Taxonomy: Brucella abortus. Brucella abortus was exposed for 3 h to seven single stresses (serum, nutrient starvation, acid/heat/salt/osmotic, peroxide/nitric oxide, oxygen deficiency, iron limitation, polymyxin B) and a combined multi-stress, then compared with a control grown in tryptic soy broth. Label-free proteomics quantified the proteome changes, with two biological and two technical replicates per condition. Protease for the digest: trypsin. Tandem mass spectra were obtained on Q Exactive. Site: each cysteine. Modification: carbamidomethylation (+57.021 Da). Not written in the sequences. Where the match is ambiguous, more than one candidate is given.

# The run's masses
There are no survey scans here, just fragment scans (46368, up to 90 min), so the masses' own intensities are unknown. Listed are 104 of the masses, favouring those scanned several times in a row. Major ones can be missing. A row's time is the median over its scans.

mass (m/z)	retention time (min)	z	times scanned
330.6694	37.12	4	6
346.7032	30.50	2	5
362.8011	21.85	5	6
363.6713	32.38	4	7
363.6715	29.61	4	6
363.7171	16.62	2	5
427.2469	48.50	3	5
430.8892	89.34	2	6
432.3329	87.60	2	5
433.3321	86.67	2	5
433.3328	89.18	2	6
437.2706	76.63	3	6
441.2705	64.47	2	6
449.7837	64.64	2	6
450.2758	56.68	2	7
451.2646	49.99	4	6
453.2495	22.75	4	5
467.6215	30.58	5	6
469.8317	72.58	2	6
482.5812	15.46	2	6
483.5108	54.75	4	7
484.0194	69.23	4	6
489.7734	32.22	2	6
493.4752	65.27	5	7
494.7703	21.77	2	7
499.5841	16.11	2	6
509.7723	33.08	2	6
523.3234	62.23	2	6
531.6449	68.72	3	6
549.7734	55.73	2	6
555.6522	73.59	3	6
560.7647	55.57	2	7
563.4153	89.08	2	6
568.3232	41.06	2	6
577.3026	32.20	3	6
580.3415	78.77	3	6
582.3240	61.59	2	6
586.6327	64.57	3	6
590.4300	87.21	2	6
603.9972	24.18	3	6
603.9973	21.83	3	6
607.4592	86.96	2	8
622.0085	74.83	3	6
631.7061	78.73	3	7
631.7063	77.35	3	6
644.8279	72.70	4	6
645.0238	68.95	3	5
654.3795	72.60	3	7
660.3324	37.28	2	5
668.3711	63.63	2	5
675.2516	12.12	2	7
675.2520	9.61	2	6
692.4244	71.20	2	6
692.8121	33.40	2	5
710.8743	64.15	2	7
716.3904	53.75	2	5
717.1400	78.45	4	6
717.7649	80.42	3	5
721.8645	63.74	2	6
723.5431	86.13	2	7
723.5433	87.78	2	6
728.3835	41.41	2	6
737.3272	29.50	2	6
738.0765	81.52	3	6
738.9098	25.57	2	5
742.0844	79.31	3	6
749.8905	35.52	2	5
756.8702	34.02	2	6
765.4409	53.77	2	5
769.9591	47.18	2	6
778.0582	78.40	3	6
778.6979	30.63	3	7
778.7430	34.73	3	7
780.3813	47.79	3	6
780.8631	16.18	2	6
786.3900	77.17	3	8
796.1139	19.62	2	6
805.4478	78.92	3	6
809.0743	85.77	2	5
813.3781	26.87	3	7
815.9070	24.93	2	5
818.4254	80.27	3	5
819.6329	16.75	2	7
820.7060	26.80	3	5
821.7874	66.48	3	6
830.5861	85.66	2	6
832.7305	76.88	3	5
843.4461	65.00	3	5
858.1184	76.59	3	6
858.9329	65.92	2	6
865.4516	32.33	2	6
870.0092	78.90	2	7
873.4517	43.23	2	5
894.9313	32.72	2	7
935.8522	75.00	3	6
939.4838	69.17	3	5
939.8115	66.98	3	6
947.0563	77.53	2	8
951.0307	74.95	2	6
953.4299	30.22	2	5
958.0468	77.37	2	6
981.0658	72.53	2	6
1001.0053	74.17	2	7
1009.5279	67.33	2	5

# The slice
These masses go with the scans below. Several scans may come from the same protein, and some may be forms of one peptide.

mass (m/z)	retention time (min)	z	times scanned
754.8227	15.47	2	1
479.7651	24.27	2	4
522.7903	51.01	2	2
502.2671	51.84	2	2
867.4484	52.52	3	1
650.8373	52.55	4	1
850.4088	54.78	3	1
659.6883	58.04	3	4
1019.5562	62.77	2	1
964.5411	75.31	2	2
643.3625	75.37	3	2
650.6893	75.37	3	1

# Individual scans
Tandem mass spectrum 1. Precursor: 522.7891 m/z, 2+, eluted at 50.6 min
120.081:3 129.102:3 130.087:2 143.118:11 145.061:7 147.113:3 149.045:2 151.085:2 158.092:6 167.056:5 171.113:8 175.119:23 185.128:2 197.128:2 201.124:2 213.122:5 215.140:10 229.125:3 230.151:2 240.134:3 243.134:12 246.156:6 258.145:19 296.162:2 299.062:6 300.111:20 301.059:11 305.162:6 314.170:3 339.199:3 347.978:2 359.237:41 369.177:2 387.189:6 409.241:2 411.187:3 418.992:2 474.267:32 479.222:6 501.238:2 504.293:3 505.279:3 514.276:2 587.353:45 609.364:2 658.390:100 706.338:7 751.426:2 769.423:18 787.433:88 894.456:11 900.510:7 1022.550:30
Match: SGLEALDLAR
How sure: near certain
Competing matches: none found
From: Polar-differentiation response regulator DivK (divK, Q7BBW0)
Interpreted peaks:
| m/z | ion |
|---|---|
| 658.390 | y6 |
| 787.433 | y7 |
| 587.353 | y5 |
| 359.237 | y3 |
| 474.267 | y4 |
| 175.119 | y1 |
| 258.145 | b3 |
| 769.423 | y7-H2O |
| 243.134 | internal LE |
| 143.118 | internal GL-CO |
| 215.140 | internal LE-CO |
| 171.113 | internal GL |
| 145.061 | b2 |
| 900.510 | y8 |
| 246.156 | y2 |
| 387.189 | b4 |
| 158.092 | y1-NH3 |
| 240.134 | b3-H2O |
| 314.170 | internal LEA |
| 369.177 | b4-H2O |
| 230.151 | a3 |
| 514.276 | precursor-NH3^2 |
| 296.162 | internal LEA-H2O |
| 185.128 | internal AL |

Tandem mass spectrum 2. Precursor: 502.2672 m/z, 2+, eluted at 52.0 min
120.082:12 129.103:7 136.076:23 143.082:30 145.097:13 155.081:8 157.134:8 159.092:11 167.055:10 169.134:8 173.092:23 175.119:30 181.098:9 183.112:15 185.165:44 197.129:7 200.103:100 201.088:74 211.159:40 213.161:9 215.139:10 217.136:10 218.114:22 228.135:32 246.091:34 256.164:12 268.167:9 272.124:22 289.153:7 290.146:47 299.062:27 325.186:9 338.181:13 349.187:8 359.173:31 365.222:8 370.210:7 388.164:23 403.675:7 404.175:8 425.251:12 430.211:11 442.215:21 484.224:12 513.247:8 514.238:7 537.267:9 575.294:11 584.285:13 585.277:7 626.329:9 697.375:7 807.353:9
Match: AAINMLTAQA
How sure: near certain
Competing matches: none found
From: Proline--tRNA ligase (proS, Q57DT1)
Interpreted peaks:
| m/z | ion |
|---|---|
| 200.103 | y2-H2O |
| 201.088 | y2-NH3 |
| 359.173 | internal INM |
| 143.082 | b2 |
| 272.124 | y3-NH3 |
| 218.114 | y2 |
| 256.164 | b3 |
| 484.224 | b5-NH3 |
| 430.211 | internal AINM |
| 370.210 | b4 |
| 289.153 | y3 |
| 697.375 | b7-H2O |

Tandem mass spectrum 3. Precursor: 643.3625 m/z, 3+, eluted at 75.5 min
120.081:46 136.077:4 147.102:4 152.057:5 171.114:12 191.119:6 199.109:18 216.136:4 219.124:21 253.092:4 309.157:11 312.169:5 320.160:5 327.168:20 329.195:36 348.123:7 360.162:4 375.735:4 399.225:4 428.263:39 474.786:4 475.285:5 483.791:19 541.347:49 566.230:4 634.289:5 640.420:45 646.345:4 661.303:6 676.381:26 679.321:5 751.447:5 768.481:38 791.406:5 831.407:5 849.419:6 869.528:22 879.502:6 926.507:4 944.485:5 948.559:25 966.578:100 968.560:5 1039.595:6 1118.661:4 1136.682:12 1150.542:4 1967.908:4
Match: FATMDLIGLPTQVIVGPR
How sure: near certain
Competing matches: none found
From: Proline--tRNA ligase (proS, Q57DT1)
Interpreted peaks:
| m/z | ion |
|---|---|
| 966.578 | y9 |
| 541.347 | y5 |
| 120.081 | immonium F |
| 640.420 | y6 |
| 428.263 | y4 |
| 768.481 | y7 |
| 329.195 | y3 |
| 948.559 | y9-H2O |
| 869.528 | y8 |
| 327.168 | internal PTQ |
| 483.791 | y9^2 |
| 199.109 | internal PT |
| 171.114 | internal IG |
| 1136.682 | y11 |
| 309.157 | internal PTQ-H2O |
| 348.123 | internal TMD |
| 661.303 | b6-H2O |
| 849.419 | b8 |
| 191.119 | a2 |
| 320.160 | b3 |
| 312.169 | y3-NH3 |
| 751.447 | y7-NH3 |
| 679.321 | b6 |
| 944.485 | b9-H2O |
| 831.407 | b8-H2O |
| 475.285 | y9-NH3^2 |
| 566.230 | b5 |
| 399.225 | internal DLIG |
| 474.786 | y9-H2O^2 |
| 1118.661 | y11-H2O |
| 360.162 | internal MDL |

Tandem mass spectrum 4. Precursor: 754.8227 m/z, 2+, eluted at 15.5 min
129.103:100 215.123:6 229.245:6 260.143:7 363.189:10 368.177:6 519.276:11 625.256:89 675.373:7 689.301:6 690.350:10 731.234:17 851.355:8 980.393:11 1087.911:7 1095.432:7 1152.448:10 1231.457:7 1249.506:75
Match: MKPGDEGCDGVSEK
How sure: near certain
Competing matches: none found
From: Proline--tRNA ligase (proS, Q57DT1)
Interpreted peaks:
| m/z | ion |
|---|---|
| 129.103 | y1-H2O |
| 625.256 | y12^2 |
| 1249.506 | y12 |
| 519.276 | y5 |
| 980.393 | y9 |
| 1152.448 | y11 |
| 363.189 | y3 |
| 851.355 | y8 |
| 1095.432 | y10 |
| 260.143 | b2 |
| 689.301 | y13^2 |

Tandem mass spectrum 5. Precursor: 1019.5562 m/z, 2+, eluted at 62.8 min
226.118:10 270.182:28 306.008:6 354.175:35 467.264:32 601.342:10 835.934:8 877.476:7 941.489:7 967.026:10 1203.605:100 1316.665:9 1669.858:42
Match: LGVVPQQLPGGDIYPSLER
How sure: very likely
Competing matches: none found
From: Extracellular solute-binding protein, family 7 (BruAb1_0371, Q57F15)
Interpreted peaks:
| m/z | ion |
|---|---|
| 1203.605 | y11 |
| 1669.858 | y15 |
| 354.175 | internal PQQ |
| 467.264 | internal PQQL |
| 270.182 | b3 |
| 226.118 | internal PQ |
| 877.476 | y7 |

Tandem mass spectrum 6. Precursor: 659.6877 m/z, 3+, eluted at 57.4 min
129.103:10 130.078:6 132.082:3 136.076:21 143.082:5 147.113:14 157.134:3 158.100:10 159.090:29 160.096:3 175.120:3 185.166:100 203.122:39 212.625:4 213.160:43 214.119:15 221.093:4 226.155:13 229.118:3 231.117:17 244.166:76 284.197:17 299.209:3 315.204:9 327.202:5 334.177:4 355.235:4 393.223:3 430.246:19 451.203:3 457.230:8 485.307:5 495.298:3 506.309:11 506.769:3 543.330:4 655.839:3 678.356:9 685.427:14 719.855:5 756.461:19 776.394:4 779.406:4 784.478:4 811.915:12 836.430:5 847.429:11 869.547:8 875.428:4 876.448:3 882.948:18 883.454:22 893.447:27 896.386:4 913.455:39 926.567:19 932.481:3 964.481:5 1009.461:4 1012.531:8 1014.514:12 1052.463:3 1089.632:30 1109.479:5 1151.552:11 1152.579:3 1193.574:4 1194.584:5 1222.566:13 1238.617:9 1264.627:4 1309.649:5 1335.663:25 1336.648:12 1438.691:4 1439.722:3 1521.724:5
Match: LVAAAIEASHDDAGIIWPK
How sure: near certain
Competing matches: none found
From: Proline--tRNA ligase (proS, Q57DT1)
Interpreted peaks:
| m/z | ion |
|---|---|
| 185.166 | a2 |
| 244.166 | y2 |
| 213.160 | b2 |
| 159.090 | immonium W |
| 883.454 | y17^2 13C |
| 430.246 | y3 |
| 882.948 | y17^2 |
| 284.197 | b3 |
| 214.119 | internal AAA |
| 147.113 | y1 |
| 226.155 | y2-H2O |
| 1014.514 | y9 |
| 811.915 | y15^2 |
| 847.429 | y16^2 |
| 129.103 | y1-H2O |
| 1238.617 | y11 |
| 327.202 | internal AAAI |
| 1309.649 | y12 |
| 143.082 | internal AA |
| 1194.584 | b12 13C |
| 719.855 | y13^2 |
| 776.394 | y14^2 |
| 543.330 | y4 |
| 784.478 | y7 |
| 1438.691 | y13 |
| 355.235 | b4 |
| 1264.627 | b13 |
| 1193.574 | b12 |
| 932.481 | y18^2 |
| 160.096 | immonium W 13C |
Apparently also in the isolation window: RPGWTSLDVAGGTGDIAFR [z=3] - y1 175.120, y3 393.223, y4 506.309, y6 678.356, y7 779.406, y8 836.430, y9 893.447, b8 913.455, y10 964.481

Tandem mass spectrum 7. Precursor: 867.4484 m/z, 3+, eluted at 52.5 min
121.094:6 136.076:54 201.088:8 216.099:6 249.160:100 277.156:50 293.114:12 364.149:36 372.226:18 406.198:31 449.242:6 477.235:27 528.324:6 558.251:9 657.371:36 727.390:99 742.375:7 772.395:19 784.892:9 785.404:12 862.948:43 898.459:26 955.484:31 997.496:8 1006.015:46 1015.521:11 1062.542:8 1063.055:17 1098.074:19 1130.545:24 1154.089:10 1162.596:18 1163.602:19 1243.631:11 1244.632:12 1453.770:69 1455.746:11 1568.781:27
Match: LYEALTNAGVDPLLDDKDERPGAK
How sure: near certain
Competing matches: none found
From: Proline--tRNA ligase (proS, Q57DT1)
Interpreted peaks:
| m/z | ion |
|---|---|
| 249.160 | a2 |
| 727.390 | y13^2 |
| 1453.770 | y13 |
| 136.076 | immonium Y |
| 277.156 | b2 |
| 1006.015 | y19^2 |
| 862.948 | y16^2 |
| 364.149 | internal YEA |
| 657.371 | y6 |
| 955.484 | y18^2 |
| 406.198 | b3 |
| 1568.781 | y14 |
| 477.235 | b4 |
| 898.459 | y17^2 |
| 1130.545 | y10 |
| 1098.074 | y21^2 |
| 772.395 | y7 |
| 1162.596 | y22^2 |
| 372.226 | y4 |
| 1244.632 | b12 |
| 293.114 | internal YE |
| 1243.631 | y11 |
| 1015.521 | y9 |
| 1154.089 | y22-NH3^2 |
| 784.892 | y14^2 |
| 1062.542 | y20^2 |
| 201.088 | internal EA |
| 528.324 | y5 |
| 449.242 | a4 |
| 216.099 | internal TN |

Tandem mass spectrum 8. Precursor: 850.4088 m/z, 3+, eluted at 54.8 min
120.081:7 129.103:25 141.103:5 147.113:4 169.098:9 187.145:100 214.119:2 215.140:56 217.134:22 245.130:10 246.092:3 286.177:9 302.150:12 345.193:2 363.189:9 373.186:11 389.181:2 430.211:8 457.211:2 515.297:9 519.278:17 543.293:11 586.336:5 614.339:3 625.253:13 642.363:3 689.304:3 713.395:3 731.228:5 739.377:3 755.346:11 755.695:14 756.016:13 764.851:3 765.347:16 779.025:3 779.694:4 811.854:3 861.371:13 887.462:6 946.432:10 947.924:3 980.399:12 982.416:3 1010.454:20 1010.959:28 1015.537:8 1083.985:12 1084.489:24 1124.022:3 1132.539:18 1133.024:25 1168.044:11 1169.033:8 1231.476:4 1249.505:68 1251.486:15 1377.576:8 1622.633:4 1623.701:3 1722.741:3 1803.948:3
Compared with scan 4, this peptide measures about 1040.57 Da heavier. The peaks in common include scan 4's y3, y5, y9, y12, y12^2 and y13^2.
Match: TIAPFGAGIVNMKPGDEGCDGVSEK
How sure: near certain
Competing matches: none found
From: Proline--tRNA ligase (proS, Q57DT1)
Interpreted peaks:
| m/z | ion |
|---|---|
| 187.145 | a2 |
| 1249.505 | y12 |
| 215.140 | b2 |
| 1010.959 | y20^2 13C |
| 129.103 | y1-H2O |
| 1084.489 | y21^2 13C |
| 217.134 | internal PF-CO |
| 1010.454 | y20^2 |
| 1132.539 | y22^2 |
| 519.278 | y5 |
| 625.253 | y12^2 |
| 861.371 | y16^2 |
| 980.399 | y9 |
| 302.150 | internal PFG |
| 1083.985 | y21^2 |
| 373.186 | internal APFG |
| 543.293 | internal PFGAGI |
| 1168.044 | y23^2 |
| 755.346 | y22^3 |
| 245.130 | internal PF |
| 946.432 | y18^2 |
| 363.189 | y3 |
| 286.177 | b3 |
| 169.098 | internal AP |
| 430.211 | internal PFGAG |
| 120.081 | immonium F |
| 141.103 | internal AP-CO |
| 147.113 | y1 |
| 1231.476 | y12-H2O |
| 811.854 | y15^2 |
| 779.025 | y23^3 |
| 246.092 | internal NM |
| 1124.022 | y22-NH3^2 |
| 689.304 | y13^2 |
| 214.119 | internal VN |

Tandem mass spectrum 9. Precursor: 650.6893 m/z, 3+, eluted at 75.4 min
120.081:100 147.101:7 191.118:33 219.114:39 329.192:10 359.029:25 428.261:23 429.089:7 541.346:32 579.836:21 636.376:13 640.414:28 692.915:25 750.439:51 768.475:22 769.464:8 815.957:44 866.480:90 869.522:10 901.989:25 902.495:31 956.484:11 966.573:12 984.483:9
Match: unassigned

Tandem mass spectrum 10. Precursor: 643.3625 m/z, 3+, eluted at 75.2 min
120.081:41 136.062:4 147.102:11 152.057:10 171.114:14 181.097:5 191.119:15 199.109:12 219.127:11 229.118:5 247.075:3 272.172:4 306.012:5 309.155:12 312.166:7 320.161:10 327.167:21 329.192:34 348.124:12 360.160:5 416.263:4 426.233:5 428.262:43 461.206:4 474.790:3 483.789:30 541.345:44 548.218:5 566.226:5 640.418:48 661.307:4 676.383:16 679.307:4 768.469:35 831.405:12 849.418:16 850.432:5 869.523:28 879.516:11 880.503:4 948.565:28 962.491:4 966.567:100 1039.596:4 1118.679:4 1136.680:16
Same precursor as scan 3 and at about the same time. Recurring here: that scan's y4, y5, y6, y7, y8, y9, y9^2 and y11.
Match: FATMDLIGLPTQVIVGPR
How sure: near certain
Competing matches: none found
From: Proline--tRNA ligase (proS, Q57DT1)
Interpreted peaks:
| m/z | ion |
|---|---|
| 966.567 | y9 |
| 640.418 | y6 |
| 541.345 | y5 |
| 428.262 | y4 |
| 120.081 | immonium F |
| 768.469 | y7 |
| 329.192 | y3 |
| 483.789 | y9^2 |
| 869.523 | y8 |
| 948.565 | y9-H2O |
| 327.167 | internal PTQ |
| 1136.680 | y11 |
| 849.418 | b8 |
| 191.119 | a2 |
| 171.114 | internal IG |
| 831.405 | b8-H2O |
| 348.124 | internal TMD |
| 199.109 | internal PT |
| 309.155 | internal PTQ-H2O |
| 320.161 | b3 |
| 312.166 | y3-NH3 |
| 426.233 | internal PTQV |
| 548.218 | b5-H2O |
| 566.226 | b5 |
| 229.118 | internal DL |
| 181.097 | internal PT-H2O |
| 360.160 | internal MDL |
| 679.307 | b6 |
| 962.491 | b9 |
| 1118.679 | y11-H2O |
| 461.206 | internal TMDL |
| 661.307 | b6-H2O |
| 272.172 | y2 |
| 474.790 | y9-H2O^2 |
| 247.075 | internal MD |

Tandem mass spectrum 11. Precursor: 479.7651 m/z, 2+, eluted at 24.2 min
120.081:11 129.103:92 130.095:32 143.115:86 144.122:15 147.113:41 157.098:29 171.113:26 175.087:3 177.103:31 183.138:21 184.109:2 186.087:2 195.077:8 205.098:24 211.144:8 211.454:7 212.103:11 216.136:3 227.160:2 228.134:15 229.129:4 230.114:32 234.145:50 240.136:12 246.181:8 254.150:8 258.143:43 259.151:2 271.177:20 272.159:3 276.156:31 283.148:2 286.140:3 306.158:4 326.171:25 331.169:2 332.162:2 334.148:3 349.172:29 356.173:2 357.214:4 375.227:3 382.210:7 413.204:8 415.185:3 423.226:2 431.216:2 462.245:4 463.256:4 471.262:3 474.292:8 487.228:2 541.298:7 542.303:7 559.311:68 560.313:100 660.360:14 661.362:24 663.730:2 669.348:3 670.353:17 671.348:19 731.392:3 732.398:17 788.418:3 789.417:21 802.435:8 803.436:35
Match: GVAAGEVEVK
How sure: very likely
Competing matches: none found
From: Proline--tRNA ligase (proS, Q57DT1)
Interpreted peaks:
| m/z | ion |
|---|---|
| 129.103 | a2 |
| 147.113 | y1 |
| 157.098 | b2 |
| 228.134 | b3 |
| 660.360 | y6 |
| 474.292 | y4 |
| 246.181 | y2 |
| 802.435 | y8 |
| 357.214 | y3-H2O |
| 731.392 | y7 |
| 375.227 | y3 |
Apparently also in the isolation window: GLTQPIDSK [z=2] - b2 171.113, y2 234.145, b3 272.159, y3 349.172, y5 559.311, y7 788.418

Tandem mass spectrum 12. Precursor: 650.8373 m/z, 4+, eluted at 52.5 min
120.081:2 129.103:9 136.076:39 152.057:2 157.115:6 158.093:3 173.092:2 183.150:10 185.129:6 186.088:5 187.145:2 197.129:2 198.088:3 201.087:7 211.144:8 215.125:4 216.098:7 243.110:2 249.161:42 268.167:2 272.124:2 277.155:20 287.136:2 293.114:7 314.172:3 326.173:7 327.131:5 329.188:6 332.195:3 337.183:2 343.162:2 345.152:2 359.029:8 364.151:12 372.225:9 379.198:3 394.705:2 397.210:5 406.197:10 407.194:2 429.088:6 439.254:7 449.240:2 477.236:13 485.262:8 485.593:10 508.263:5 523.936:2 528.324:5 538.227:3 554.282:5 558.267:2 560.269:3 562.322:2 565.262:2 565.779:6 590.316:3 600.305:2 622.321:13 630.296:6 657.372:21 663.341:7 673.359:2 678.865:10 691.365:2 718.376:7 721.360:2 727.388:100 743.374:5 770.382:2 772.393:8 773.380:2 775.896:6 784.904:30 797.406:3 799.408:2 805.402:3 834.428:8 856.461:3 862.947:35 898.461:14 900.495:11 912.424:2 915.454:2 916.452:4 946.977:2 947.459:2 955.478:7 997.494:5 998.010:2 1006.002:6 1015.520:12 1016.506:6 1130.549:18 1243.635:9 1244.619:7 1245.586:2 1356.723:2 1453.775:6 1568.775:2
Same neutral mass as scan 7, in a different charge state and at about the same time. The peaks in common include that scan's y13, y13^2, y14, y14^2, y16^2, y17^2, y18^2 and y19^2.
Match: LYEALTNAGVDPLLDDKDERPGAK
How sure: near certain
Competing matches: none found
From: Proline--tRNA ligase (proS, Q57DT1)
Interpreted peaks:
| m/z | ion |
|---|---|
| 727.388 | y13^2 |
| 249.161 | a2 |
| 136.076 | immonium Y |
| 862.947 | y16^2 |
| 784.904 | y14^2 |
| 657.372 | y6 |
| 277.155 | b2 |
| 1130.549 | y10 |
| 898.461 | y17^2 |
| 622.321 | y11^2 |
| 477.236 | b4 |
| 1015.520 | y9 |
| 364.151 | internal YEA |
| 900.495 | y8 |
| 485.593 | y13^3 13C |
| 183.150 | internal PL-CO |
| 678.865 | y12^2 |
| 406.197 | b3 |
| 372.225 | y4 |
| 1243.635 | y11 |
| 129.103 | y1-H2O |
| 834.428 | y15^2 |
| 772.393 | y7 |
| 485.262 | y13^3 |
| 211.144 | internal PL |
| 293.114 | internal YE |
| 216.098 | internal TN |
| 955.478 | y18^2 |
| 201.087 | internal EA |
| 1244.619 | b12 |
| 326.173 | internal DPL |
| 718.376 | y13-H2O^2 |
| 439.254 | internal DPLL |
| 1453.775 | y13 |
| 565.779 | y10^2 |
| 1006.002 | y19^2 |
| 329.188 | y6^2 |
| 185.129 | internal AL |
| 775.896 | y14-H2O^2 |
| 554.282 | internal PLLDD |
| 508.263 | y9^2 |
| 186.088 | internal NA |
| 997.494 | y9-H2O |
| 528.324 | y5 |
| 916.452 | b9-NH3 |
| 314.172 | internal EAL |
| 198.088 | internal TN-H2O |
| 590.316 | b5 |
| 158.093 | internal NA-CO |
| 805.402 | b7 |
| 946.977 | y18-NH3^2 |
| 1356.723 | y12 |
| 562.322 | a5 |
| 272.124 | internal GVD |
| 173.092 | internal EA-CO |
| 915.454 | b9-H2O |
| 691.365 | b6 |
| 673.359 | b6-H2O |
| 287.136 | internal TNA |
| 343.162 | internal AGVD |
| 1568.775 | y14 |
| 449.240 | a4 |
| 243.110 | internal NAG |

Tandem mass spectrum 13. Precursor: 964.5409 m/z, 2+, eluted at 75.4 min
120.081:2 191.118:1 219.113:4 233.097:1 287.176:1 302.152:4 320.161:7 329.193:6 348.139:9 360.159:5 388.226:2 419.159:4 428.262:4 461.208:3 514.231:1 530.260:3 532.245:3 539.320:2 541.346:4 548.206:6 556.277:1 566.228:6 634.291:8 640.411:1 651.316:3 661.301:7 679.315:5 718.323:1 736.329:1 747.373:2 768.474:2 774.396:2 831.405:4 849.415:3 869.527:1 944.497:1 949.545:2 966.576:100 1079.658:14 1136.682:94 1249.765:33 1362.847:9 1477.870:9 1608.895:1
The same neutral mass as scan 3, in a different charge state and at about the same time. Shared peaks include scan 3's y3, y4, y5, y6, y7, y8, y9 and y11.
Match: FATMDLIGLPTQVIVGPR
How sure: near certain
Competing matches: none found
From: Proline--tRNA ligase (proS, Q57DT1)
Interpreted peaks:
| m/z | ion |
|---|---|
| 966.576 | y9 |
| 1136.682 | y11 |
| 1249.765 | y12 |
| 1079.658 | y10 |
| 1362.847 | y13 |
| 1477.870 | y14 |
| 661.301 | b6-H2O |
| 320.161 | b3 |
| 329.193 | y3 |
| 566.228 | b5 |
| 679.315 | b6 |
| 360.159 | internal MDL |
| 302.152 | b3-H2O |
| 541.346 | y5 |
| 831.405 | b8-H2O |
| 428.262 | y4 |
| 219.113 | b2 |
| 419.159 | internal ATMD |
| 461.208 | internal TMDL |
| 849.415 | b8 |
| 651.316 | a6 |
| 120.081 | immonium F |
| 539.320 | internal PTQVI |
| 949.545 | y9-NH3 |
| 768.474 | y7 |
| 944.497 | b9-H2O |
| 191.118 | a2 |
| 869.527 | y8 |
| 640.411 | y6 |
| 233.097 | internal TM |

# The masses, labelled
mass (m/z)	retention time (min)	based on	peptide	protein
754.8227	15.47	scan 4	MKPGDEGCDGVSEK	proS
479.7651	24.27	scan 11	GVAAGEVEVK	proS
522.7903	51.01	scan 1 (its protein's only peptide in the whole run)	SGLEALDLAR	divK (rests on one peptide)
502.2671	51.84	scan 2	AAINMLTAQA	proS
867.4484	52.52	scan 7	LYEALTNAGVDPLLDDKDERPGAK	proS
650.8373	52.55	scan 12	LYEALTNAGVDPLLDDKDERPGAK	proS
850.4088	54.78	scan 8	TIAPFGAGIVNMKPGDEGCDGVSEK	proS
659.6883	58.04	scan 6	LVAAAIEASHDDAGIIWPK	proS
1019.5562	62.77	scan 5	LGVVPQQLPGGDIYPSLER	Extracellular solute-binding protein, family 7 (Q57F15)
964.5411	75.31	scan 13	FATMDLIGLPTQVIVGPR	proS
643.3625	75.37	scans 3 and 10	FATMDLIGLPTQVIVGPR	proS
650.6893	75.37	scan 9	unassigned	-

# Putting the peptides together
- Scans 2, 3, 4, 6, 7, 8, 10, 11, 12 and 13: 7 peptides of Proline--tRNA ligase (proS, Q57DT1). These scans cover residues 324-419 and 433-442 of its 442 residues.